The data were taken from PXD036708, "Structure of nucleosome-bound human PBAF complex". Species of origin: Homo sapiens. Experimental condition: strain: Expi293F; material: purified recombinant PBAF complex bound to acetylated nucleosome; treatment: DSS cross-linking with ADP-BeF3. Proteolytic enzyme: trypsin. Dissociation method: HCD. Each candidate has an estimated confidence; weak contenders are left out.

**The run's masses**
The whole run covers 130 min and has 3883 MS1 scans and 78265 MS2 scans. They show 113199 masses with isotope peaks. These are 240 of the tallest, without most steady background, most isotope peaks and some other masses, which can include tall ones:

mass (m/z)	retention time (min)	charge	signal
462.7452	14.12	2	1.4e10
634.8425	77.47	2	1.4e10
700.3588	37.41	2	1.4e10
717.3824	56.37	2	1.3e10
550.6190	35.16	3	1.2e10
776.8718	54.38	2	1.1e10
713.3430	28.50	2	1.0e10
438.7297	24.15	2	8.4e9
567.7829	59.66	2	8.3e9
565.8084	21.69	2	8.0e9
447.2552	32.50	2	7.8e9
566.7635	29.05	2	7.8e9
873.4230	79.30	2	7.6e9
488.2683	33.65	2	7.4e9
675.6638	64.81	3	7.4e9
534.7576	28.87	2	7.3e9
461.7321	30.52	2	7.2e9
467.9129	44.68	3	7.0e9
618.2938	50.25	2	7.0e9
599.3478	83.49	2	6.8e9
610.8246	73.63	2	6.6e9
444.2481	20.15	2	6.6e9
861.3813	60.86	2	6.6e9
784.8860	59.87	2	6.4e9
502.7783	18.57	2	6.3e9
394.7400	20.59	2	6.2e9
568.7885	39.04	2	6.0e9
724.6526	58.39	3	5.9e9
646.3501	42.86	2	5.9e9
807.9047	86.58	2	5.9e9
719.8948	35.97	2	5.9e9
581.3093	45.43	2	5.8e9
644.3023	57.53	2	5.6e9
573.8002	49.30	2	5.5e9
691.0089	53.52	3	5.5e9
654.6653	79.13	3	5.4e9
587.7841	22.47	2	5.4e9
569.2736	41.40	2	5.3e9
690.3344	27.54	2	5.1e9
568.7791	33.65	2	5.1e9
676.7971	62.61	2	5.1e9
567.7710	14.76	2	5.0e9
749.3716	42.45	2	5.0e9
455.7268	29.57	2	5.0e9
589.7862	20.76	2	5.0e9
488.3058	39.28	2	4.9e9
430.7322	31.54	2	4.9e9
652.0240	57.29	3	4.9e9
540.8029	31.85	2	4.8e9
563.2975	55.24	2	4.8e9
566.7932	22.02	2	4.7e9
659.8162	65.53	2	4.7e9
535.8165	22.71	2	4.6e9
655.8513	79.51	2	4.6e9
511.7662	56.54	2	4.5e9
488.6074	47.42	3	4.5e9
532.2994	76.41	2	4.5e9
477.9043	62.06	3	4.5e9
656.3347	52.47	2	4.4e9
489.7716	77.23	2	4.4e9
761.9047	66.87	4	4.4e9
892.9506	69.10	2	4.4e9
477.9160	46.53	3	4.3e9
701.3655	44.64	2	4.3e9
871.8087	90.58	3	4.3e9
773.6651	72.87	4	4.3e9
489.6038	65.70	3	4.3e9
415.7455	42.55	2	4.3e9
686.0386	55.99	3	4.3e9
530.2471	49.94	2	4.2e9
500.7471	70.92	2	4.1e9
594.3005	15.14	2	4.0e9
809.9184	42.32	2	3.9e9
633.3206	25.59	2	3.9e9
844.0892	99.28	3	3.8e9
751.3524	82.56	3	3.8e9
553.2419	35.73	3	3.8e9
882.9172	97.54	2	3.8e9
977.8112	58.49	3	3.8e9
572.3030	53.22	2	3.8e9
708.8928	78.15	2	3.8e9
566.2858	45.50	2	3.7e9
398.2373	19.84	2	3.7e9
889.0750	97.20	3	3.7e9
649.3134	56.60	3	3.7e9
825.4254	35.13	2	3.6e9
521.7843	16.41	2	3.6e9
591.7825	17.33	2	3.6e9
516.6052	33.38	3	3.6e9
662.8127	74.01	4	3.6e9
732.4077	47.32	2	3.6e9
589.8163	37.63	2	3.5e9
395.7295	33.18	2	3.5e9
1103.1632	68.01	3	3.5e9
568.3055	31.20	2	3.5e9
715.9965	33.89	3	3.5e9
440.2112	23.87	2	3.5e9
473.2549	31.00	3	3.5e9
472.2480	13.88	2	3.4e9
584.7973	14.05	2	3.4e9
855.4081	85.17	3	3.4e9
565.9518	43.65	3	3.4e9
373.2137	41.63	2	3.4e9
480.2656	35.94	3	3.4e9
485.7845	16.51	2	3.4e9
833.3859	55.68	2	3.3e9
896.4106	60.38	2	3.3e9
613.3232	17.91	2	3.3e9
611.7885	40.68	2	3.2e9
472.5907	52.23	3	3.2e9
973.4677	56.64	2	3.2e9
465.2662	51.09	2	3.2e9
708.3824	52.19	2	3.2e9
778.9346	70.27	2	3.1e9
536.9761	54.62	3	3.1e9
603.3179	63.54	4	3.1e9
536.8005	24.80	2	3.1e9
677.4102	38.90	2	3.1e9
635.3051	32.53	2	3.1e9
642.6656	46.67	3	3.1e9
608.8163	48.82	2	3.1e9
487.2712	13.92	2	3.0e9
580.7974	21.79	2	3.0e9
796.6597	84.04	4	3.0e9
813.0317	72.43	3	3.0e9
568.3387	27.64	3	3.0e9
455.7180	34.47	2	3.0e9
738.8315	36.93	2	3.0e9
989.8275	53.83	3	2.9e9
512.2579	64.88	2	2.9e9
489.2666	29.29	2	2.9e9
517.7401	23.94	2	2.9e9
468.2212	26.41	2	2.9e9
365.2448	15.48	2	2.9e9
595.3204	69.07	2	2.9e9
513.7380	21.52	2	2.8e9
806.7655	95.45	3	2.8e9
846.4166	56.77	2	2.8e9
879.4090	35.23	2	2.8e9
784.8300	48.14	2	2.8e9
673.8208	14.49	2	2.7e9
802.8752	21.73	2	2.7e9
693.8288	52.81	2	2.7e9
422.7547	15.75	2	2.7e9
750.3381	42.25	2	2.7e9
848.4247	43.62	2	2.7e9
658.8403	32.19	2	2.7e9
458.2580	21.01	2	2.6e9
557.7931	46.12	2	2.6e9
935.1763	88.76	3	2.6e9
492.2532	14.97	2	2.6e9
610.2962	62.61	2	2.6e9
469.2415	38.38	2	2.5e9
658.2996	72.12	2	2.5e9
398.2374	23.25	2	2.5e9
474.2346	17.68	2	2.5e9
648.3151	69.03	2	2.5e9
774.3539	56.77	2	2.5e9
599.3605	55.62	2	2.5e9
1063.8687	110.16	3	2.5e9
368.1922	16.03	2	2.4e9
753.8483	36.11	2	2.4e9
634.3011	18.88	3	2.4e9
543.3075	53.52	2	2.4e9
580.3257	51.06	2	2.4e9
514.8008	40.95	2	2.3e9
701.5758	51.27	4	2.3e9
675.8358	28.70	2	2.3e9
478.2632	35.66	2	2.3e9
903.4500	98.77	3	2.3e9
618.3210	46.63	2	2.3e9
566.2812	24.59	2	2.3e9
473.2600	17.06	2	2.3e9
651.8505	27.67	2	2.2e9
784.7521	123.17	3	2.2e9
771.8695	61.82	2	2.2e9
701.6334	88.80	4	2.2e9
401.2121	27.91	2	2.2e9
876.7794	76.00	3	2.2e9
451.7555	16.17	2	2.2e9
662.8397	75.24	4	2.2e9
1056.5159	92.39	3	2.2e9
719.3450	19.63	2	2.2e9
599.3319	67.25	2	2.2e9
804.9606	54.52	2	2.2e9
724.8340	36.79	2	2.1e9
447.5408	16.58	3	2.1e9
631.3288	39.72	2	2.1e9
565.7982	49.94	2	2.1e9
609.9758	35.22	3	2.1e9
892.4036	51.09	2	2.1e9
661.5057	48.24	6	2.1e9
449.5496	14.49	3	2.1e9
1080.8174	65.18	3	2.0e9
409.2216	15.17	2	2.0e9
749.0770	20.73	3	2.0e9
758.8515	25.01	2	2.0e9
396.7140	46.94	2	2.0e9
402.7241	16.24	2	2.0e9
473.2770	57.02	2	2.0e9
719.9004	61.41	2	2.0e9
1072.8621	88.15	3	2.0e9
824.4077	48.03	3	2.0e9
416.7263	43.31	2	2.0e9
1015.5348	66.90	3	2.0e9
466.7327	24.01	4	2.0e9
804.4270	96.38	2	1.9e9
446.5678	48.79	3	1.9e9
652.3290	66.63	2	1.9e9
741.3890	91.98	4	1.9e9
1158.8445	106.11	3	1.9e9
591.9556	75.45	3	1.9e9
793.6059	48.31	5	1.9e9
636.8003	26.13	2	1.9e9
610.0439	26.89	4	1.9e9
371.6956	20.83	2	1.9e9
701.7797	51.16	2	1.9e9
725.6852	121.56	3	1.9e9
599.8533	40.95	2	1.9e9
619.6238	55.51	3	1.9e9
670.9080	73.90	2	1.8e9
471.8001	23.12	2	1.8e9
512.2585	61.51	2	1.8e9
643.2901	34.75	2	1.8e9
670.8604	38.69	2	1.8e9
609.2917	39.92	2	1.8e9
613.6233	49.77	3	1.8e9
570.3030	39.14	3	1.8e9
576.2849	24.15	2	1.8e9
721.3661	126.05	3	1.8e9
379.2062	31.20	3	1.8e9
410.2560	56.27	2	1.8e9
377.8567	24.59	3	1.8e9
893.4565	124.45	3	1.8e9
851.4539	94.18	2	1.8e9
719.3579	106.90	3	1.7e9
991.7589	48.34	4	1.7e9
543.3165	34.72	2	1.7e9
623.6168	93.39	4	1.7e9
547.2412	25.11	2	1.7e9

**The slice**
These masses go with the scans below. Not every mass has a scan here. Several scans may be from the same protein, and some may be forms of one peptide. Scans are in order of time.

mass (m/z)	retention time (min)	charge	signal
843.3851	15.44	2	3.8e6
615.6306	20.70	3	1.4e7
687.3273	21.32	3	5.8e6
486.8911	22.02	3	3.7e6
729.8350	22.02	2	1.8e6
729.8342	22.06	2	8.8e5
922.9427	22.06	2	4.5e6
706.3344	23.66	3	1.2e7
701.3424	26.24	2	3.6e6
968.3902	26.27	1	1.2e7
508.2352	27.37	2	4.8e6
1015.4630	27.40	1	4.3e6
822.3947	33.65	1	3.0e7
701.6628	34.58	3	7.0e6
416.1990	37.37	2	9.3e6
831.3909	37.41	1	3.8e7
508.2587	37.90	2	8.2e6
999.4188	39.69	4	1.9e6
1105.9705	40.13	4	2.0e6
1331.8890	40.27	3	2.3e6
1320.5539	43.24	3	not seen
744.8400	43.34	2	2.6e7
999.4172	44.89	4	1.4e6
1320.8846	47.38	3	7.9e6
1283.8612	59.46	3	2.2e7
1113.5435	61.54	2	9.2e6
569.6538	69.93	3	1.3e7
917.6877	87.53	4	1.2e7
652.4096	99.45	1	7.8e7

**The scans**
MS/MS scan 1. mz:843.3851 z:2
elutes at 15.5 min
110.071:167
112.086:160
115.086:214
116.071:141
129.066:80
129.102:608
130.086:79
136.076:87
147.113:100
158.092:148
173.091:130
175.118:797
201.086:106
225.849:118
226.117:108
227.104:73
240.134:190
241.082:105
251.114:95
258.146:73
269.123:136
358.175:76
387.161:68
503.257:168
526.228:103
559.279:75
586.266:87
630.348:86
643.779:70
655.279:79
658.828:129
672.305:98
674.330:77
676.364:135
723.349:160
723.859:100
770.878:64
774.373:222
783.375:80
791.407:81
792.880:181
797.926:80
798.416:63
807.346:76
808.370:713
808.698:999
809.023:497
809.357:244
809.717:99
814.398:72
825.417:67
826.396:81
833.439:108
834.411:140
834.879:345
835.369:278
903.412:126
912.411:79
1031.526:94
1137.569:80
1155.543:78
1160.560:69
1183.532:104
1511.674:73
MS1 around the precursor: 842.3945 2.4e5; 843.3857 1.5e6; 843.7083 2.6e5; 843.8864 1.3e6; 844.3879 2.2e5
Candidates:
1. [-17.0265]-QEEREKEAAEQAER - 99%
Source protein: SWI/SNF-related matrix-associated actin-dependent regulator of chromatin subfamily E member 1 (SMARCE1, Q969G3)
Fragment ions: immonium R-NH3 at 112.086, y1-NH3 at 158.092, y1 at 175.118, b2 at 241.082, y3-NH3 at 358.175, y4 at 503.257, b4 at 526.228, b5 at 655.279, y11^2 at 658.828, y12^2 at 723.349, y7 at 774.373, b6 at 783.375, precursor-NH3^2 at 834.879, y8 at 903.412, b7 at 912.411, y9 at 1031.526, y10 at 1160.560, b10 at 1183.532, b13 at 1511.674

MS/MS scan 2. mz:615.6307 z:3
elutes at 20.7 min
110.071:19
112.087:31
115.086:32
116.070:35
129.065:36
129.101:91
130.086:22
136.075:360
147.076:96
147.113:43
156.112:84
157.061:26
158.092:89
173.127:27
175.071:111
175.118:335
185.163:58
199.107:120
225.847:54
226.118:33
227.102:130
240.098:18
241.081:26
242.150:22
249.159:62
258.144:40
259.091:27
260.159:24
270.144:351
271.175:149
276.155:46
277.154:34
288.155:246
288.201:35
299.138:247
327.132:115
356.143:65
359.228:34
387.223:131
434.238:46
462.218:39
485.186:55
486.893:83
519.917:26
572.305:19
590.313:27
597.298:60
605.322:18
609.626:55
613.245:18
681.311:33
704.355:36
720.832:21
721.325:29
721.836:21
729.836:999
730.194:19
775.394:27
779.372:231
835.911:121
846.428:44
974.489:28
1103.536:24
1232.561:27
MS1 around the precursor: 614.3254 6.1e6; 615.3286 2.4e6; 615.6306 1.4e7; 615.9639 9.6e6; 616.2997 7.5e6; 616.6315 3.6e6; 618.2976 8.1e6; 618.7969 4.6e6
Candidates:
1. SSIVPEEEQAANKGEEK - 99%
Source protein: SWI/SNF-related matrix-associated actin-dependent regulator of chromatin subfamily E member 1 (SMARCE1, Q969G3)
Fragment ions: y1-H2O at 129.101, y1-NH3 at 130.086, a2 at 147.076, y1 at 147.113, b2-H2O at 157.061, b2 at 175.071, PE-CO internal at 199.107, PE internal at 227.102, EE-H2O internal at 241.081, y2-H2O at 258.144, EE internal at 259.091, a3 at 260.159, b3-H2O at 270.144, y2 at 276.155, b3 at 288.155, PEE internal at 356.143, a4 at 359.228, b4 at 387.223, y4 at 462.218, PEEE internal at 485.186, y14^3 at 519.917, y5-H2O at 572.305, y5 at 590.313, precursor-H2O^3 at 609.626, PEEEQ internal at 613.245, y12^2 at 681.311, y6 at 704.355, y13-H2O^2 at 720.832, y13-NH3^2 at 721.325, y13^2 at 729.836, y7 at 775.394, y14^2 at 779.372, y15^2 at 835.911, y8 at 846.428, y9 at 974.489, y10 at 1103.536

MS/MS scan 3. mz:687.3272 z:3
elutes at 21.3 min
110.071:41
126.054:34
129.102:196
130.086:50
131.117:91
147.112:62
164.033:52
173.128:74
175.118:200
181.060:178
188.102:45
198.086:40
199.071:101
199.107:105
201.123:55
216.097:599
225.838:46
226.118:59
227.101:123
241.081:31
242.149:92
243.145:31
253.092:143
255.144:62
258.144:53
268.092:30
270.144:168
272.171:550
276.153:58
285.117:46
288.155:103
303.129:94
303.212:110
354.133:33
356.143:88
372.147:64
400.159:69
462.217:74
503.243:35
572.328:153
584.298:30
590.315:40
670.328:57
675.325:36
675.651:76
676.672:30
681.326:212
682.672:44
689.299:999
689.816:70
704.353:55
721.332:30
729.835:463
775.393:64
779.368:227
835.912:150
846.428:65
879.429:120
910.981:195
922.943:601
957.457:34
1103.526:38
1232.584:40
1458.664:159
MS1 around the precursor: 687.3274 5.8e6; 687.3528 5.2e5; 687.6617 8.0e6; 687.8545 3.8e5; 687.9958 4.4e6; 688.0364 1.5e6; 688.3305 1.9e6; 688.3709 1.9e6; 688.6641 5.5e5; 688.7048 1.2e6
Compared with scan 2, this peptide measures about 215.09 Da heavier. Recurring here: scan 2's y5, y6, y7, y8, y10, y13^2, y14^2 and y15^2. Moved by the same mass: that scan's b3 to 503.243 (b5 here).
Candidates:
1. SQSSIVPEEEQAANKGEEK - 99%
Source protein: SWI/SNF-related matrix-associated actin-dependent regulator of chromatin subfamily E member 1 (SMARCE1, Q969G3)
Fragment ions: y1-H2O at 129.102, y1-NH3 at 130.086, y1 at 147.112, SI-CO internal at 173.128, a2 at 188.102, b2-H2O at 198.086, b2-NH3 at 199.071, PE-CO internal at 199.107, SI internal at 201.123, b2 at 216.097, PE internal at 227.101, NK internal at 243.145, y2-H2O at 258.144, SSI-H2O internal at 270.144, y2 at 276.153, b3-H2O at 285.117, SSI internal at 288.155, b3 at 303.129, PEE internal at 356.143, b4-H2O at 372.147, y4 at 462.217, b5 at 503.243, b6-H2O at 584.298, y5 at 590.315, y6 at 704.353, y13^2 at 729.835, y7 at 775.393, y14^2 at 779.368, y15^2 at 835.912, y8 at 846.428, y16^2 at 879.429, y17^2 at 922.943, b9 at 957.457, y10 at 1103.526, y11 at 1232.584, y13 at 1458.664

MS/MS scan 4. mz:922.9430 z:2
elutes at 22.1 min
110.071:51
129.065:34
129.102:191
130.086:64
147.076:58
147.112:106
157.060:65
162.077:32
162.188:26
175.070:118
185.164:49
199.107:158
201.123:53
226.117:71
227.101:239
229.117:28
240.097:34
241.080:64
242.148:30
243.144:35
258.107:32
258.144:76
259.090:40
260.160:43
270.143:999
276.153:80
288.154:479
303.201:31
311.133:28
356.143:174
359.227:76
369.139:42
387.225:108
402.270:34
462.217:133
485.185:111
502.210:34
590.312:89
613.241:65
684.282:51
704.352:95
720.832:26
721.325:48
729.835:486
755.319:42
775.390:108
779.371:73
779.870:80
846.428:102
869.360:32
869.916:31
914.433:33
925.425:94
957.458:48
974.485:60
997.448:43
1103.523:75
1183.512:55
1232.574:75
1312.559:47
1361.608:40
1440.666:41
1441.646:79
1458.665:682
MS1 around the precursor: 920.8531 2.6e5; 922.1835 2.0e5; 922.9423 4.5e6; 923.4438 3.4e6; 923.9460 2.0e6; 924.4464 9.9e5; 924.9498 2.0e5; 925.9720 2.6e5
The same neutral mass as scan 2, at another charge. The peaks in common include that scan's y5, y6, y7, y8, y9, y10, y13^2 and y14^2.
Candidates:
1. SSIVPEEEQAANKGEEK - 99%
Source protein: SWI/SNF-related matrix-associated actin-dependent regulator of chromatin subfamily E member 1 (SMARCE1, Q969G3)
Fragment ions: y1-H2O at 129.102, y1-NH3 at 130.086, a2 at 147.076, y1 at 147.112, b2-H2O at 157.060, b2 at 175.070, PE-CO internal at 199.107, SI internal at 201.123, PE internal at 227.101, EQ-H2O internal at 240.097, EE-H2O internal at 241.080, NK internal at 243.144, EQ internal at 258.107, y2-H2O at 258.144, EE internal at 259.090, a3 at 260.160, b3-H2O at 270.143, y2 at 276.153, b3 at 288.154, PEE internal at 356.143, a4 at 359.227, b4 at 387.225, y4 at 462.217, PEEE internal at 485.185, y5 at 590.312, PEEEQ internal at 613.241, PEEEQA internal at 684.282, y6 at 704.352, y13-H2O^2 at 720.832, y13-NH3^2 at 721.325, y13^2 at 729.835, y7 at 775.390, y14^2 at 779.371, y14^2 iso1 at 779.870, y8 at 846.428, precursor-NH3^2 at 914.433, y9-NH3 at 957.458, y9 at 974.485, y10 at 1103.523, y11 at 1232.574, y12 at 1361.608, y13-H2O at 1440.666, y13-NH3 at 1441.646, y13 at 1458.665

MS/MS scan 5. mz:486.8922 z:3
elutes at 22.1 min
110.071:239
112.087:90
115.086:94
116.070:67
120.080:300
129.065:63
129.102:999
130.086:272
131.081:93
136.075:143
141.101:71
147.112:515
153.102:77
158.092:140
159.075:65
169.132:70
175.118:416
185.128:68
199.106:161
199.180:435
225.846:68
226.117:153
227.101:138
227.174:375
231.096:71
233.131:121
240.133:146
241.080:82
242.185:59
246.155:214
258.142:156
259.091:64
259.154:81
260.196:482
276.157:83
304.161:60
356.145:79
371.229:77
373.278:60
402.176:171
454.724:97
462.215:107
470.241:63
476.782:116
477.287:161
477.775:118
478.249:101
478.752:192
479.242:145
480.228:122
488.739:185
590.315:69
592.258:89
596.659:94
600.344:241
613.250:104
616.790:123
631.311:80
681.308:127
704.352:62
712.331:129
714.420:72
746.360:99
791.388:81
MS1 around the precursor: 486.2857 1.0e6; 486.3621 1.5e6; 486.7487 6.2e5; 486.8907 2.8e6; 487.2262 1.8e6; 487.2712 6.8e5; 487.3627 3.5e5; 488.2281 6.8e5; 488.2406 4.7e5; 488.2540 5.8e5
Relative to scan 2, this peptide measures about 386.22 Da lighter. Recurring here: scan 2's y1, y2, y4, y5, y6 and y12^2.
Candidates:
1. PEEEQAANKGEEK - 99%
Source protein: SWI/SNF-related matrix-associated actin-dependent regulator of chromatin subfamily E member 1 (SMARCE1, Q969G3)
Fragment ions: y1-H2O at 129.102, y1-NH3 at 130.086, y1 at 147.112, a2 at 199.106, b2 at 227.101, y2-H2O at 258.142, y2 at 276.157, b3 at 356.145, y4 at 462.215, y9-H2O^2 at 478.752, y9-NH3^2 at 479.242, y5 at 590.315, b11^2 at 592.258, b5 at 613.250, y11^2 at 616.790, y12^2 at 681.308, y6 at 704.352

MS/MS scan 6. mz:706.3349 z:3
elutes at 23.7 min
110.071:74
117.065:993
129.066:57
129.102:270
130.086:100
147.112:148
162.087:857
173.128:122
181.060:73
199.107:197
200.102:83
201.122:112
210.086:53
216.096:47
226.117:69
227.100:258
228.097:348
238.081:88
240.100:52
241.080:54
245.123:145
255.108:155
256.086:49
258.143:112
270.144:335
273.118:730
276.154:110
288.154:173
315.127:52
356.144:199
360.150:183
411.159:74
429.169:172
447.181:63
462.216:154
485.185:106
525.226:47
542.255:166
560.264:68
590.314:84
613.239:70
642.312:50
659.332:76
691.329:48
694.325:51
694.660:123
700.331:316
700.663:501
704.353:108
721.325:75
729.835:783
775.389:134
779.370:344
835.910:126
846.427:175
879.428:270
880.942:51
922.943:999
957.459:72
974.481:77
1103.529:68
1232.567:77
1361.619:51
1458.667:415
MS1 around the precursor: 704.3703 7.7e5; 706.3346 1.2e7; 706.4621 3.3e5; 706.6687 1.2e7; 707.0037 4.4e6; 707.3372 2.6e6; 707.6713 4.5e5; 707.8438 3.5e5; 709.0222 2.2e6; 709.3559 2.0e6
Against scan 3, this peptide measures about 57.02 Da heavier. The peaks in common include that scan's y10, y11, y13, y13^2, y14^2, y15^2, y16^2 and y17^2. Shifted by that mass: scan 3's b2 to 273.118, b3 to 360.150, b5 to 560.264.
Candidates:
1. [+57.0215]-SQSSIVPEEEQAANKGEEK - 65%
Source protein: SWI/SNF-related matrix-associated actin-dependent regulator of chromatin subfamily E member 1 (SMARCE1, Q969G3), if the peptide is right
Fragment ions: a1 at 117.065, y1-H2O at 129.102, y1-NH3 at 130.086, y1 at 147.112, SI-CO internal at 173.128, PE-CO internal at 199.107, QA internal at 200.102, SI internal at 201.122, QS internal at 216.096, PE internal at 227.100, a2 at 245.123, b2-H2O at 255.108, y2-H2O at 258.143, SSI-H2O internal at 270.144, b2 at 273.118, y2 at 276.154, SSI internal at 288.154, PEE internal at 356.144, b3 at 360.150, b4-H2O at 429.169, b4 at 447.181, y4 at 462.216, PEEE internal at 485.185, b5-H2O at 542.255, b5 at 560.264, y5 at 590.314, b6-NH3 at 642.312, b6 at 659.332, precursor-H2O^3 at 700.331, precursor-NH3^3 at 700.663, y6 at 704.353, y13-NH3^2 at 721.325, y13^2 at 729.835, y7 at 775.389, y14^2 at 779.370, y15^2 at 835.910, y8 at 846.427, y16^2 at 879.428, y17^2 at 922.943, y9-NH3 at 957.459, y9 at 974.481, y10 at 1103.529, y11 at 1232.567, y12 at 1361.619, y13 at 1458.667

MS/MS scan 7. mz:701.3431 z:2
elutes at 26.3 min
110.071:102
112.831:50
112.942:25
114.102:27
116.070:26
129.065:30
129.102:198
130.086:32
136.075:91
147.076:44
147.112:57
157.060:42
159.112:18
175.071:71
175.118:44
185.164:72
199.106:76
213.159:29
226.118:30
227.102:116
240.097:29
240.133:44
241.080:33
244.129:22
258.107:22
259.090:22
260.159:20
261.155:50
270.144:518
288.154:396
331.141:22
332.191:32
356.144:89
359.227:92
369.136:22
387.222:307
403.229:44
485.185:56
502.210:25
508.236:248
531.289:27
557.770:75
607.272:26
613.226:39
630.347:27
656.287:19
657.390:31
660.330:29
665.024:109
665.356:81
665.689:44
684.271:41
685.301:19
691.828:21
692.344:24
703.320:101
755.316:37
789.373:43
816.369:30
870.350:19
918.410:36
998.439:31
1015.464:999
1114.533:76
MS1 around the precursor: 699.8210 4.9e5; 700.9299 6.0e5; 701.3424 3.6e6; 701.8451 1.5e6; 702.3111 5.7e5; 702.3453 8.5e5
Compared with scan 2, this peptide measures about 443.20 Da lighter. The peaks in common include scan 2's b2, b3, b4 and y1. Moved by the same mass: scan 2's y6 to 261.155 (y2 here), y7 to 332.191 (y3 here), y8 to 403.229 (y4 here), y9 to 531.289 (y5 here), y10 to 660.330 (y6 here).
Candidates:
1. SSIVPEEEQAANK - 99%
Source protein: SWI/SNF-related matrix-associated actin-dependent regulator of chromatin subfamily E member 1 (SMARCE1, Q969G3)
Fragment ions: y1-H2O at 129.102, y1-NH3 at 130.086, a2 at 147.076, y1 at 147.112, b2-H2O at 157.060, b2 at 175.071, IV-CO internal at 185.164, PE-CO internal at 199.106, IV internal at 213.159, PE internal at 227.102, EQ-H2O internal at 240.097, EE-H2O internal at 241.080, y2-NH3 at 244.129, EQ internal at 258.107, EE internal at 259.090, a3 at 260.159, y2 at 261.155, b3-H2O at 270.144, b3 at 288.154, y3 at 332.191, PEE internal at 356.144, a4 at 359.227, b4 at 387.222, y4 at 403.229, PEEE internal at 485.185, y9^2 at 508.236, y5 at 531.289, y10^2 at 557.770, y6 at 660.330, precursor-H2O^2 at 692.344, y7 at 789.373, y8 at 918.410, y9-NH3 at 998.439, y9 at 1015.464, y10 at 1114.533

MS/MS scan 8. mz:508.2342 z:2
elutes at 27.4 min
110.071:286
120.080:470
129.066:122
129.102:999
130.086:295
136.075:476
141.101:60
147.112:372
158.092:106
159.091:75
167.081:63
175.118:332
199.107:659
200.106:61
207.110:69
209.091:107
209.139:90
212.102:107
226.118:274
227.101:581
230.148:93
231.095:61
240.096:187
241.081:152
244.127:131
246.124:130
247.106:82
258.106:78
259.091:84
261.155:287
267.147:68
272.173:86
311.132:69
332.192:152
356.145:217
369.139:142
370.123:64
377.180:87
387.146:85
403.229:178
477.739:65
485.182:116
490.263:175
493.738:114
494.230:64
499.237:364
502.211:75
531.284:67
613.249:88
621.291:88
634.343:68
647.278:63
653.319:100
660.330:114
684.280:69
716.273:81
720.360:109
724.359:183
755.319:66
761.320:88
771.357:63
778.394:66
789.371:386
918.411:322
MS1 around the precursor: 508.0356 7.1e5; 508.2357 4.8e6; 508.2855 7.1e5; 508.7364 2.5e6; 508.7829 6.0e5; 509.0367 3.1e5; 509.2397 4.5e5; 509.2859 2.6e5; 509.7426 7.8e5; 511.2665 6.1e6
Relative to scan 7, this peptide measures about 386.22 Da lighter. Shared peaks include that scan's y1, y2, y3, y4, y5, y6, y7 and y8.
Candidates:
1. PEEEQAANK - 99%
Source protein: SWI/SNF-related matrix-associated actin-dependent regulator of chromatin subfamily E member 1 (SMARCE1, Q969G3)
Fragment ions: y1-H2O at 129.102, y1-NH3 at 130.086, y1 at 147.112, a2 at 199.107, b2-H2O at 209.091, b2 at 227.101, EE-CO internal at 231.095, EQ-H2O internal at 240.096, EE-H2O internal at 241.081, y2-NH3 at 244.127, EQ internal at 258.106, EE internal at 259.091, y2 at 261.155, y3 at 332.192, b3 at 356.145, EEQ-H2O internal at 369.139, EEQ internal at 387.146, y4 at 403.229, b4 at 485.182, precursor-H2O^2 at 499.237, y5 at 531.284, b5 at 613.249, y6 at 660.330, b6 at 684.280, b7 at 755.319, y7-H2O at 771.357, y7 at 789.371, y8 at 918.411

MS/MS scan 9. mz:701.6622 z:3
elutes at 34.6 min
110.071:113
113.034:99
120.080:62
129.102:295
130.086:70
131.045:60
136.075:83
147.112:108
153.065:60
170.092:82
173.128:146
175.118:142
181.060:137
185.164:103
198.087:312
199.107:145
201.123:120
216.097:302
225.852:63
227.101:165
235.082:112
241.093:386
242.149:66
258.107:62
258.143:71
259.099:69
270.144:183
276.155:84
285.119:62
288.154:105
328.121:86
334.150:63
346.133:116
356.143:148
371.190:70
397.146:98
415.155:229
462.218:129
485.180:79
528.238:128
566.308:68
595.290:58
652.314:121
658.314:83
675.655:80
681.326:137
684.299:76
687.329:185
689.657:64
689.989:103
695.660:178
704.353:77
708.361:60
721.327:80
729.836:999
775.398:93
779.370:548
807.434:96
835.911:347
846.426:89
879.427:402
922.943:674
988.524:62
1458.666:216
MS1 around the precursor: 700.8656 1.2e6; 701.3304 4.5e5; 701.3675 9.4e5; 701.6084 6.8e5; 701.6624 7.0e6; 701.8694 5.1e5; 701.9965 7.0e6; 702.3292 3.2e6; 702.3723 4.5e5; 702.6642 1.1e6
Against scan 3, the neutral mass is about 43.01 Da heavier. The peaks in common include scan 3's y7, y8, y13, y13^2, y14^2, y15^2, y16^2 and y17^2. Moved by the same mass: that scan's b2 to 259.099, b3 to 346.133.
Candidates:
1. [+43.0058]-SQSSIVPEEEQAANKGEEK - 90%
Source protein: SWI/SNF-related matrix-associated actin-dependent regulator of chromatin subfamily E member 1 (SMARCE1, Q969G3)
Fragment ions: y1-H2O at 129.102, y1-NH3 at 130.086, b1 at 131.045, y1 at 147.112, SI-CO internal at 173.128, QS-H2O internal at 198.087, PE-CO internal at 199.107, SI internal at 201.123, QS internal at 216.097, PE internal at 227.101, b2-H2O at 241.093, EQ internal at 258.107, y2-H2O at 258.143, b2 at 259.099, SSI-H2O internal at 270.144, y2 at 276.155, SSI internal at 288.154, b3-H2O at 328.121, b3 at 346.133, PEE internal at 356.143, b4-H2O at 415.155, y4 at 462.218, b5-H2O at 528.238, y18^3 at 658.314, y6-NH3 at 687.329, precursor-H2O^3 at 695.660, y6 at 704.353, y13-NH3^2 at 721.327, y13^2 at 729.836, y7 at 775.398, y14^2 at 779.370, y15^2 at 835.911, y8 at 846.426, y16^2 at 879.427, y17^2 at 922.943, y13 at 1458.666

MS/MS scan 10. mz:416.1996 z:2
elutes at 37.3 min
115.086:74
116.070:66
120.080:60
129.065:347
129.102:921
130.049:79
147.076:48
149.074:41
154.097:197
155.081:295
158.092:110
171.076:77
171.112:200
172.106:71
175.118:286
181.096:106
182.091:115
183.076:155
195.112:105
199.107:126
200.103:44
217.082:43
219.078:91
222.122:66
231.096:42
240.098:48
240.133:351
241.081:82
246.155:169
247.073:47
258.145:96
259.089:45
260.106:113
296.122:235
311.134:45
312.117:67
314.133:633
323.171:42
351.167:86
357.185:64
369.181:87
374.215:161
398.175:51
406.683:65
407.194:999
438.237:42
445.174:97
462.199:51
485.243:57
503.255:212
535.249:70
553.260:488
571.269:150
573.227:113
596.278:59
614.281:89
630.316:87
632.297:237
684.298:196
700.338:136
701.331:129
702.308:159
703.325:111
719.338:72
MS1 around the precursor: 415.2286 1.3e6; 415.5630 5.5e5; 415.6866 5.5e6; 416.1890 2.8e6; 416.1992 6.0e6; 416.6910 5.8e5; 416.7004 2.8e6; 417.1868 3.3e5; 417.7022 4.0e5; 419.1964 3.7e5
Candidates:
1. QAEEQAR - 99%
Source protein: SWI/SNF-related matrix-associated actin-dependent regulator of chromatin subfamily E member 1 (SMARCE1, Q969G3) (or a close relative)
Fragment ions: y1-NH3 at 158.092, a2 at 172.106, y1 at 175.118, b2-H2O at 182.091, b2-NH3 at 183.076, b2 at 200.103, y2 at 246.155, b3-H2O at 311.134, b3-NH3 at 312.117, y3-NH3 at 357.185, y3 at 374.215, precursor-H2O^2 at 407.194, y4-H2O at 485.243, y4 at 503.255, y5-H2O at 614.281, y5 at 632.297

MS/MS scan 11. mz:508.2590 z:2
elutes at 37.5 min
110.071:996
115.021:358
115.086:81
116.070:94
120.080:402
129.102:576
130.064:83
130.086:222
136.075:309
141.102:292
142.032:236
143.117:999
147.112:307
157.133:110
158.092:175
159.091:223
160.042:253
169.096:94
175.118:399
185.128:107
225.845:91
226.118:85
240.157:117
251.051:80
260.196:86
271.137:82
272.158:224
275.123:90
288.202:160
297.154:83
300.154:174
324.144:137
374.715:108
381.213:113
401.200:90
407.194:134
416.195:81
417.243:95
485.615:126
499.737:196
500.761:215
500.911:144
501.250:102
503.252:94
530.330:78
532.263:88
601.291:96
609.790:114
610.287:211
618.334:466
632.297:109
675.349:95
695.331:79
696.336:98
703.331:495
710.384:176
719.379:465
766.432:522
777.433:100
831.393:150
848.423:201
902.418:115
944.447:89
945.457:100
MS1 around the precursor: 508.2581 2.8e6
Against scan 10, this peptide measures about 184.12 Da heavier. Shared peaks include that scan's y1, y4 and y5.
Candidates:
1. IAQAEEQAR - 99%
Source protein: SWI/SNF-related matrix-associated actin-dependent regulator of chromatin subfamily E member 1 (SMARCE1, Q969G3)
Fragment ions: a2 at 157.133, y1-NH3 at 158.092, y1 at 175.118, b2 at 185.128, y7-H2O^2 at 407.194, y7^2 at 416.195, precursor-NH3^2 at 499.737, y4 at 503.252, y5 at 632.297, y6 at 703.331, y7 at 831.393, y8 at 902.418

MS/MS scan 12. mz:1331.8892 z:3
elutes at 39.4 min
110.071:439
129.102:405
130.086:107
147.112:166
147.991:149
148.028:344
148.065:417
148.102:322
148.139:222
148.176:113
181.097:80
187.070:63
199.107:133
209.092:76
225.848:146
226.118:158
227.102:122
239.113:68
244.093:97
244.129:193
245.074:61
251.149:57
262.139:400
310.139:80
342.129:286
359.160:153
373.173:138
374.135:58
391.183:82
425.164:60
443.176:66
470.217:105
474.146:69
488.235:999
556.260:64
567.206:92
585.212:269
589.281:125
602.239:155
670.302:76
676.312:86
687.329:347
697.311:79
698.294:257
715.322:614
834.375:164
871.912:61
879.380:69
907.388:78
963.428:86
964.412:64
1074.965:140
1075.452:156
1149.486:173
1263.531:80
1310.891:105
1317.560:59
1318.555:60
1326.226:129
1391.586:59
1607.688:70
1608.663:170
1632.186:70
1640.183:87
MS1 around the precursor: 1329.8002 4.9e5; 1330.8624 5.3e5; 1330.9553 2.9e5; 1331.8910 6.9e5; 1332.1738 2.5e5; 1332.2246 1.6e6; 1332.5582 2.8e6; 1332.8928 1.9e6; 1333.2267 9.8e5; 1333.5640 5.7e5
Candidates:
1. KDDENIPM[+15.9949]ETEETHLEETTESQQNGEEGTSTPEDK - 99%
Source protein: SWI/SNF-related matrix-associated actin-dependent regulator of chromatin subfamily E member 1 (SMARCE1, Q969G3)
Fragment ions: immonium H at 110.071, y1-H2O at 129.102, y1-NH3 at 130.086, y1 at 147.112, TP-H2O internal at 181.097, GE internal at 187.070, TP internal at 199.107, b2-H2O at 226.118, b2-NH3 at 227.102, TH internal at 239.113, EN internal at 244.093, b2 at 244.129, HL internal at 251.149, y2 at 262.139, b3-NH3 at 342.129, b3 at 359.160, y3-H2O at 373.173, PM[+15.9949]E internal at 374.135, y3 at 391.183, TPED internal at 443.176, y4-H2O at 470.217, DDEN internal at 474.146, y4 at 488.235, b5-NH3 at 585.212, y5 at 589.281, b5 at 602.239, y6 at 676.312, a6 at 687.329, b6-H2O at 697.311, b6-NH3 at 698.294, b6 at 715.322, y8 at 834.375, y9 at 963.428, b16^2 at 964.412, y10-NH3 at 1075.452, y11 at 1149.486, y12 at 1263.531, b11 at 1318.555, precursor-NH3^3 at 1326.226, y13 at 1391.586, y29^2 at 1640.183

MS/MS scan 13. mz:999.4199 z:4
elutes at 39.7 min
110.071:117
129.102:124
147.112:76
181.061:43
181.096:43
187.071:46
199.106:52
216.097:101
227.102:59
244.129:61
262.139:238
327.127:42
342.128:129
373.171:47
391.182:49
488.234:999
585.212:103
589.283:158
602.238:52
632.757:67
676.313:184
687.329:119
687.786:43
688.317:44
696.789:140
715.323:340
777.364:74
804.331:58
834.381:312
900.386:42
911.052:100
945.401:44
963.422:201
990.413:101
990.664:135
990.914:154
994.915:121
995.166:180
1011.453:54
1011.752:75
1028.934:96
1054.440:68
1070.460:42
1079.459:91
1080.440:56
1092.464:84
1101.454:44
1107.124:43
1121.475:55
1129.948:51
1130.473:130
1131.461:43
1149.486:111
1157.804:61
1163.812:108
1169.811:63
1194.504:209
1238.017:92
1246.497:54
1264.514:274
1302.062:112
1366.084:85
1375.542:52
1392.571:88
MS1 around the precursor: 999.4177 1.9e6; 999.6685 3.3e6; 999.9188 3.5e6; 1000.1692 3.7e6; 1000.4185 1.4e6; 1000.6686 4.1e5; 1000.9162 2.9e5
Against scan 12, the neutral mass is about 1.00 Da heavier. Recurring here: that scan's y2, y3, y4, y5, y6, y8, y9 and y11. Moved by the same mass: scan 12's y12 to 1264.514, y13 to 1392.571.
Candidates:
1. KDDENIPM[+15.9949]ETEETHLEETTESQQN[+0.9840]GEEGTSTPEDK - 98%
Source protein: SWI/SNF-related matrix-associated actin-dependent regulator of chromatin subfamily E member 1 (SMARCE1, Q969G3)
Fragment ions: immonium H at 110.071, y1-H2O at 129.102, y1 at 147.112, TP-H2O internal at 181.096, GE internal at 187.071, TP internal at 199.106, SQ internal at 216.097, b2-NH3 at 227.102, b2 at 244.129, y2 at 262.139, b3-NH3 at 342.128, y3-H2O at 373.171, y3 at 391.182, y4 at 488.234, b5-NH3 at 585.212, y5 at 589.283, b5 at 602.238, y12^2 at 632.757, y6 at 676.313, a6 at 687.329, y13-H2O^2 at 687.786, y13^2 at 696.789, b6 at 715.323, y7 at 777.364, y15^2 at 804.331, y8 at 834.381, b23^3 at 911.052, y9 at 963.422, precursor-H2O^4 at 994.915, precursor-NH3^4 at 995.166, b17^2 at 1028.934, b27^3 at 1054.440, b18^2 at 1079.459, y10 at 1092.464, b29^3 at 1107.124, b19-NH3^2 at 1121.475, y11 at 1149.486, b31^3 at 1169.811, b20^2 at 1194.504, b21^2 at 1238.017, y12-H2O at 1246.497, y12 at 1264.514, b23^2 at 1366.084, y13-NH3 at 1375.542, y13 at 1392.571

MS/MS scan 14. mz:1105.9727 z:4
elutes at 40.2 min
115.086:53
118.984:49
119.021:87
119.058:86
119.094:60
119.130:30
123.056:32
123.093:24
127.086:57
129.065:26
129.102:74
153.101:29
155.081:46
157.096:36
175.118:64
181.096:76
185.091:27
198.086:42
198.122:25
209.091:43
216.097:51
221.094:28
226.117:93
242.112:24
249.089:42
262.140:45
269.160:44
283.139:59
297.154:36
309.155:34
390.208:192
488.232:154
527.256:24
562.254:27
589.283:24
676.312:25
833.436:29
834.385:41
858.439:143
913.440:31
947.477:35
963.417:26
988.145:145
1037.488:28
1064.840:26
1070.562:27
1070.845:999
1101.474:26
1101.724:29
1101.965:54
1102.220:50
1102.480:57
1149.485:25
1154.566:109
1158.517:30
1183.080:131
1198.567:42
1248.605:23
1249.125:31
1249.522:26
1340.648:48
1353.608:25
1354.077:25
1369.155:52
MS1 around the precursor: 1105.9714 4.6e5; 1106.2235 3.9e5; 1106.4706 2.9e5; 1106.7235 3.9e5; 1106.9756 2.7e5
Relative to scan 12, the neutral mass is about 427.22 Da heavier. The peaks in common include that scan's y2, y4, y5, y6, y8, y9 and y11.
Candidates:
1. GEEKKDDENIPMETEETHLEETTESQQNGEEGTSTPEDK - 60%
Source protein: SWI/SNF-related matrix-associated actin-dependent regulator of chromatin subfamily E member 1 (SMARCE1, Q969G3), if the peptide is right
Fragment ions: y1-H2O at 129.102, y2 at 262.140, y4 at 488.232, y5 at 589.283, y6 at 676.312, y8 at 834.385, y9 at 963.417, precursor-H2O^4 at 1101.474, precursor-NH3^4 at 1101.724, y11 at 1149.485, b10 at 1158.517

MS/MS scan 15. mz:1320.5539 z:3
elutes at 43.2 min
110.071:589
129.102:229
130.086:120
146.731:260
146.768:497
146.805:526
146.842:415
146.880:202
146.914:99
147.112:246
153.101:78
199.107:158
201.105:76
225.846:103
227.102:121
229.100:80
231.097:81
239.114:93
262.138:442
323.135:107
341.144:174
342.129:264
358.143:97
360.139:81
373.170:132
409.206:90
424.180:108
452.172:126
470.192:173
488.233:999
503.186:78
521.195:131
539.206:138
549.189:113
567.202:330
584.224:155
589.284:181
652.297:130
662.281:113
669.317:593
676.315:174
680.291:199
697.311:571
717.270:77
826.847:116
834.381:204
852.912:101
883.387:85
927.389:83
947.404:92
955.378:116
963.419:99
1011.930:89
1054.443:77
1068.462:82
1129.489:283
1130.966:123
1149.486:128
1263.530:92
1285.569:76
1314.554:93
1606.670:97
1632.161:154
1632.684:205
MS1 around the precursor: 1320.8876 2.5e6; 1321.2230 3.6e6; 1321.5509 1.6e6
Against scan 12, this peptide measures about 34.01 Da lighter. The peaks in common include that scan's y2, y4, y5, y6, y8, y9, y11 and y12. Moved by the same mass, divided by the ion's charge: scan 12's b16^2 to 947.404.
Candidates:
1. KDD[-18.0106]ENIPMETEETHLEETTESQQNGEEGTSTPEDK - 55%
2. KD[-18.0106]DENIPMETEETHLEETTESQQNGEEGTSTPEDK - 20%
3. KDDE[-18.0106]NIPMETEETHLEETTESQQNGEEGTSTPEDK - 10%
These differ only in where the modification sits.
Source protein: SWI/SNF-related matrix-associated actin-dependent regulator of chromatin subfamily E member 1 (SMARCE1, Q969G3)
Fragment ions under the best match: immonium H at 110.071, y1-H2O at 129.102, y1-NH3 at 130.086, y1 at 147.112, TP internal at 199.107, PM-CO internal at 201.105, b2-NH3 at 227.102, PM internal at 229.100, ET internal at 231.097, TH internal at 239.114, y2 at 262.138, b3-H2O at 323.135, b3 at 341.144, PED internal at 342.129, PME internal at 358.143, ETE internal at 360.139, y3-H2O at 373.170, b4-H2O at 452.172, b4 at 470.192, y4 at 488.233, b5-NH3 at 567.202, b5 at 584.224, y5 at 589.284, a6 at 669.317, y6 at 676.315, b6-NH3 at 680.291, b6 at 697.311, PMETEE internal at 717.270, y8 at 834.381, b16^2 at 947.404, y9 at 963.419, b17^2 at 1011.930, b9 at 1054.443, y11 at 1149.486, y12 at 1263.530, precursor-H2O^3 at 1314.554, y15 at 1606.670, y29^2 at 1632.161

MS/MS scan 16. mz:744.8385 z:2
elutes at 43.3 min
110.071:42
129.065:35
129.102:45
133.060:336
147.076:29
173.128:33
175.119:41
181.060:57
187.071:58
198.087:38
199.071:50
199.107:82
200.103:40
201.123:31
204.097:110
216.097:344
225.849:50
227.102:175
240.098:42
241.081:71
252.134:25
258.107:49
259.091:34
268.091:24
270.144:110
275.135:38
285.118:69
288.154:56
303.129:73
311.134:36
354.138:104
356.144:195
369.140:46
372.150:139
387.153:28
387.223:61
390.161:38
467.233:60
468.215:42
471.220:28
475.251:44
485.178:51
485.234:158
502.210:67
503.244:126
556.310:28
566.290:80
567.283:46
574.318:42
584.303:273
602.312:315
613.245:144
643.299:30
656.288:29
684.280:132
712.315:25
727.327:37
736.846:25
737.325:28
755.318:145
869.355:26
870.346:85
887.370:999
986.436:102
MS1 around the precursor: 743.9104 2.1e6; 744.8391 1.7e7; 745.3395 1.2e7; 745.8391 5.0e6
Compared with scan 3, this peptide measures about 571.30 Da lighter. The peaks in common include that scan's b2, b3 and b5. Moved by the same mass: that scan's y6 to 133.060 (y1 here), y7 to 204.097 (y2 here), y8 to 275.135 (y3 here), y13 to 887.370 (y8 here).
Candidates:
1. SQSSIVPEEEQAAN - 99%
Source protein: SWI/SNF-related matrix-associated actin-dependent regulator of chromatin subfamily E member 1 (SMARCE1, Q969G3)
Fragment ions: y1 at 133.060, SI-CO internal at 173.128, y2-NH3 at 187.071, b2-H2O at 198.087, b2-NH3 at 199.071, PE-CO internal at 199.107, QA internal at 200.103, SI internal at 201.123, y2 at 204.097, b2 at 216.097, PE internal at 227.102, EE-H2O internal at 241.081, y3-NH3 at 258.107, EE internal at 259.091, SSI-H2O internal at 270.144, y3 at 275.135, b3-H2O at 285.118, SSI internal at 288.154, b3 at 303.129, PEE internal at 356.144, EEQ-H2O internal at 369.140, b4-H2O at 372.150, EEQ internal at 387.153, SSIV internal at 387.223, b4 at 390.161, a5 at 475.251, b5-H2O at 485.234, b5 at 503.244, a6 at 574.318, b6-H2O at 584.303, b6 at 602.312, PEEEQ internal at 613.245, PEEEQA internal at 684.280, y8-H2O at 869.355, y8-NH3 at 870.346, y8 at 887.370, y9 at 986.436

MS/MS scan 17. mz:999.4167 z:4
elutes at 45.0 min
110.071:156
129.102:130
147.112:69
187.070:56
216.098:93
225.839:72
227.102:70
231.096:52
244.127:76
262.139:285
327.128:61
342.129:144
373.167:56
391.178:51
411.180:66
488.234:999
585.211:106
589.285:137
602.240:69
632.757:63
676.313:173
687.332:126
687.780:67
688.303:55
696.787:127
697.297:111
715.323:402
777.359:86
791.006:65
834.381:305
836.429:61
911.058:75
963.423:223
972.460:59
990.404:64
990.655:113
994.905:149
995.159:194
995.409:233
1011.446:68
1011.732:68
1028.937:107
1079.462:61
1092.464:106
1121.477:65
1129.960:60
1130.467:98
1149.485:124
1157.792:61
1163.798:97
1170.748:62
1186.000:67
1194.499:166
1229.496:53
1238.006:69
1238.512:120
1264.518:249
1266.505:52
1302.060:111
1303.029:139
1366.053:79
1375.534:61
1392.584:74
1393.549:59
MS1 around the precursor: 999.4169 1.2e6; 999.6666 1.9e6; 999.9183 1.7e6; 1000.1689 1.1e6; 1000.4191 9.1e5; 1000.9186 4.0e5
The same precursor as scan 13, but 5 min later. The peaks in common include scan 13's y8, y9, y10, y11, y12, y12^2, y13 and y13^2.
Candidates:
1. KDDENIPM[+15.9949]ETEETHLEETTESQQN[+0.9840]GEEGTSTPEDK - 98%
Source protein: SWI/SNF-related matrix-associated actin-dependent regulator of chromatin subfamily E member 1 (SMARCE1, Q969G3)
Fragment ions: immonium H at 110.071, y1-H2O at 129.102, y1 at 147.112, GE internal at 187.070, SQ internal at 216.098, b2-NH3 at 227.102, ET internal at 231.096, b2 at 244.127, y2 at 262.139, b3-NH3 at 342.129, y3-H2O at 373.167, y3 at 391.178, y4 at 488.234, b5-NH3 at 585.211, y5 at 589.285, b5 at 602.240, y12^2 at 632.757, y6 at 676.313, a6 at 687.332, y13-H2O^2 at 687.780, y13^2 at 696.787, b6 at 715.323, y7 at 777.359, y8 at 834.381, b23^3 at 911.058, y9 at 963.423, precursor-H2O^4 at 994.905, precursor-NH3^4 at 995.159, precursor-NH3^4 iso1 at 995.409, b17^2 at 1028.937, b18^2 at 1079.462, y10 at 1092.464, b19-NH3^2 at 1121.477, y11 at 1149.485, b20-NH3^2 at 1186.000, b20^2 at 1194.499, b21-NH3^2 at 1229.496, b21^2 at 1238.006, b21^2 iso1 at 1238.512, y12 at 1264.518, b22^2 at 1302.060, b23^2 at 1366.053, y13-NH3 at 1375.534, y13 at 1392.584

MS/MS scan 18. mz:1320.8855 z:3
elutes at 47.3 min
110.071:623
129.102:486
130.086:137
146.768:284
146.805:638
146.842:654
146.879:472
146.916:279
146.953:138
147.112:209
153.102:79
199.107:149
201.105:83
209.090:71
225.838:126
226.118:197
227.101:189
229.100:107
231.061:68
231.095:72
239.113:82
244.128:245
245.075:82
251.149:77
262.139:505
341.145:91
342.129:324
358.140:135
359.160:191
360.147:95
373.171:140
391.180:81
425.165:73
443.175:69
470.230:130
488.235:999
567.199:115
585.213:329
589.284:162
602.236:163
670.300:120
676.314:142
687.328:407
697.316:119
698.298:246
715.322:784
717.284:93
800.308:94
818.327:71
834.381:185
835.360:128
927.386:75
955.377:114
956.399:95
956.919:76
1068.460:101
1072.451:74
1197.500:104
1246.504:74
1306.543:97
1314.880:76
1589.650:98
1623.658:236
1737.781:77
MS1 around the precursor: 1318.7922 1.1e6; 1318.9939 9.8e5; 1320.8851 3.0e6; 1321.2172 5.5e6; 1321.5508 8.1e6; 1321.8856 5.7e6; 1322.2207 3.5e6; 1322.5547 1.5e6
Candidates:
1. KDDENIPMETEETHLEETTESQQN[-17.0265]GEEGTSTPEDK - 30%
Source protein: SWI/SNF-related matrix-associated actin-dependent regulator of chromatin subfamily E member 1 (SMARCE1, Q969G3), if the peptide is right
Fragment ions: immonium H at 110.071, y1-H2O at 129.102, y1-NH3 at 130.086, y1 at 147.112, TP internal at 199.107, PM-CO internal at 201.105, b2-H2O at 226.118, b2-NH3 at 227.101, PM internal at 229.100, DD internal at 231.061, ET internal at 231.095, TH internal at 239.113, b2 at 244.128, DE internal at 245.075, HL internal at 251.149, y2 at 262.139, b3-H2O at 341.145, b3-NH3 at 342.129, PME internal at 358.140, b3 at 359.160, y3-H2O at 373.171, y3 at 391.180, TPED internal at 443.175, y4-H2O at 470.230, y4 at 488.235, b5-NH3 at 585.213, y5 at 589.284, b5 at 602.236, y6 at 676.314, a6 at 687.328, b6-H2O at 697.316, b6-NH3 at 698.298, b6 at 715.322, y8 at 834.381, b14^2 at 835.360, b16^2 at 956.399, b9 at 1072.451, y12 at 1246.504, precursor-H2O^3 at 1314.880, y15 at 1589.650, y29^2 at 1623.658

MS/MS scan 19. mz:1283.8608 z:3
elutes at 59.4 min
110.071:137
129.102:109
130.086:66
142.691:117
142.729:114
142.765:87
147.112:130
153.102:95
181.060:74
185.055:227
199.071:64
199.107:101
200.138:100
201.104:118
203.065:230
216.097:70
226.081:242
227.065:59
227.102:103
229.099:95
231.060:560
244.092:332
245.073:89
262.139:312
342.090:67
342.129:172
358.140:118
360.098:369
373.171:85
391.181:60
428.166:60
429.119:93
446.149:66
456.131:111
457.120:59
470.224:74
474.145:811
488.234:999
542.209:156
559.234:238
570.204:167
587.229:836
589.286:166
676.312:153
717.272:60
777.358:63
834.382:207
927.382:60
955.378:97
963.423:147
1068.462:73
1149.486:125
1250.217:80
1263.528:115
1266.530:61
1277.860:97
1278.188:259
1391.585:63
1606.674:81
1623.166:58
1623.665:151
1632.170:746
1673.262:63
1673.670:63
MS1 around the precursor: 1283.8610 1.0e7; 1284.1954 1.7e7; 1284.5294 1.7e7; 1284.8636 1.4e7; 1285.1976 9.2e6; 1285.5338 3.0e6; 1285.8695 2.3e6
Against scan 12, this peptide measures about 144.09 Da lighter. Recurring here: that scan's y4, y5, y6, y8, y9, y11, y12 and y13.
Candidates:
1. DDENIPMETEETHLEETTESQQNGEEGTSTPEDK - 99%
Source protein: SWI/SNF-related matrix-associated actin-dependent regulator of chromatin subfamily E member 1 (SMARCE1, Q969G3)
Fragment ions: immonium H at 110.071, y1-H2O at 129.102, y1-NH3 at 130.086, y1 at 147.112, TP internal at 199.107, PM-CO internal at 201.104, a2 at 203.065, SQ internal at 216.097, EN-H2O internal at 226.081, PE internal at 227.102, PM internal at 229.099, b2 at 231.060, EN internal at 244.092, y2 at 262.139, b3-H2O at 342.090, PED internal at 342.129, PME internal at 358.140, b3 at 360.098, y3-H2O at 373.171, y3 at 391.181, a4 at 446.149, b4-H2O at 456.131, b4-NH3 at 457.120, y4-H2O at 470.224, b4 at 474.145, y4 at 488.234, a5 at 559.234, b5-NH3 at 570.204, b5 at 587.229, y5 at 589.286, y6 at 676.312, PMETEE internal at 717.272, y7 at 777.358, y8 at 834.382, y9 at 963.423, y11 at 1149.486, y12 at 1263.528, precursor-H2O^3 at 1277.860, precursor-NH3^3 at 1278.188, y13 at 1391.585, y15 at 1606.674, y29-H2O^2 at 1623.166, y29-NH3^2 at 1623.665, y29^2 at 1632.170

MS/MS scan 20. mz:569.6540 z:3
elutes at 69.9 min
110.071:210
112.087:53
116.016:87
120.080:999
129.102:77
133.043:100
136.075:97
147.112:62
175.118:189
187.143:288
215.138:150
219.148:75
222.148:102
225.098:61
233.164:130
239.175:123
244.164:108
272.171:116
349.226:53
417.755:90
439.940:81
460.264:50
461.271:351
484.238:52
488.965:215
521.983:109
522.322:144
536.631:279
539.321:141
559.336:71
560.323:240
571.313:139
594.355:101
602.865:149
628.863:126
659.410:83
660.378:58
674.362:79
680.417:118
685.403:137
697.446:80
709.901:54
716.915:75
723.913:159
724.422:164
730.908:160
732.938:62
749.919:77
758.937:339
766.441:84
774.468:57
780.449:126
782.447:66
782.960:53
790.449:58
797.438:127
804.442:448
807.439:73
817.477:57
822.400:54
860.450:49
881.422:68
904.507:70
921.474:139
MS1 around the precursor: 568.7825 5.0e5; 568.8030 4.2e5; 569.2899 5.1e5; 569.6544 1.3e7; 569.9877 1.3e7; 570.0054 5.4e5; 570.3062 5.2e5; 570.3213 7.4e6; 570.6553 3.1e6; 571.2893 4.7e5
Candidates: no confident match

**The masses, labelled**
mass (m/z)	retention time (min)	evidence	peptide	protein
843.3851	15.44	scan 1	[-17.0265]-QEEREKEAAEQAER	SMARCE1
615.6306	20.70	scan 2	SSIVPEEEQAANKGEEK	SMARCE1
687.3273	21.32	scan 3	SQSSIVPEEEQAANKGEEK	SMARCE1
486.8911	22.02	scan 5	PEEEQAANKGEEK	SMARCE1
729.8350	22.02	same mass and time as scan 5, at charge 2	PEEEQAANKGEEK	SMARCE1
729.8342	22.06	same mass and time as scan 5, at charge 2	PEEEQAANKGEEK	SMARCE1
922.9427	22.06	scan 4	SSIVPEEEQAANKGEEK	SMARCE1
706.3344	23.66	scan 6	[+57.0215]-SQSSIVPEEEQAANKGEEK (uncertain)	SMARCE1, if the peptide is right
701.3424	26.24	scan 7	SSIVPEEEQAANK	SMARCE1
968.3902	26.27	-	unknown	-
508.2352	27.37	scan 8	PEEEQAANK	SMARCE1
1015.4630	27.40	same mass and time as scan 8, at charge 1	PEEEQAANK	SMARCE1
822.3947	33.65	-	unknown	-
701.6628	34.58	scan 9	[+43.0058]-SQSSIVPEEEQAANKGEEK	SMARCE1
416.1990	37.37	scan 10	QAEEQAR	SMARCE1 (or a close relative)
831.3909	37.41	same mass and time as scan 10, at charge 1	QAEEQAR	SMARCE1 (or a close relative)
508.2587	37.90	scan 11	IAQAEEQAR	SMARCE1
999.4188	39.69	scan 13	KDDENIPM[+15.9949]ETEETHLEETTESQQN[+0.9840]GEEGTSTPEDK	SMARCE1
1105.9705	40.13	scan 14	GEEKKDDENIPMETEETHLEETTESQQNGEEGTSTPEDK (uncertain)	SMARCE1, if the peptide is right
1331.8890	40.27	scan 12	KDDENIPM[+15.9949]ETEETHLEETTESQQNGEEGTSTPEDK	SMARCE1
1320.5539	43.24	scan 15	KDD[-18.0106]ENIPMETEETHLEETTESQQNGEEGTSTPEDK (site uncertain)	SMARCE1
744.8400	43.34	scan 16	SQSSIVPEEEQAAN	SMARCE1
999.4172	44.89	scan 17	KDDENIPM[+15.9949]ETEETHLEETTESQQN[+0.9840]GEEGTSTPEDK	SMARCE1
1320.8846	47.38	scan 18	KDDENIPMETEETHLEETTESQQN[-17.0265]GEEGTSTPEDK (only a guess)	SMARCE1, if the peptide is right
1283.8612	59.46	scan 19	DDENIPMETEETHLEETTESQQNGEEGTSTPEDK	SMARCE1
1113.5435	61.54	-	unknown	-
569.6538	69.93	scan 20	unknown	-
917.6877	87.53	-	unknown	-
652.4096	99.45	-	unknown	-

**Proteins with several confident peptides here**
- Scans 1, 2, 3, 4, 5, 7, 8, 9, 10, 11, 12, 13, 15, 16, 17 and 19: 11 peptides of SWI/SNF-related matrix-associated actin-dependent regulator of chromatin subfamily E member 1 (SMARCE1, Q969G3). These scans cover residues 289-297 and 300-367 of its 411 residues. 1 of the peptides could also come from a close relative. Scans 6, 14 and 18 may belong here too.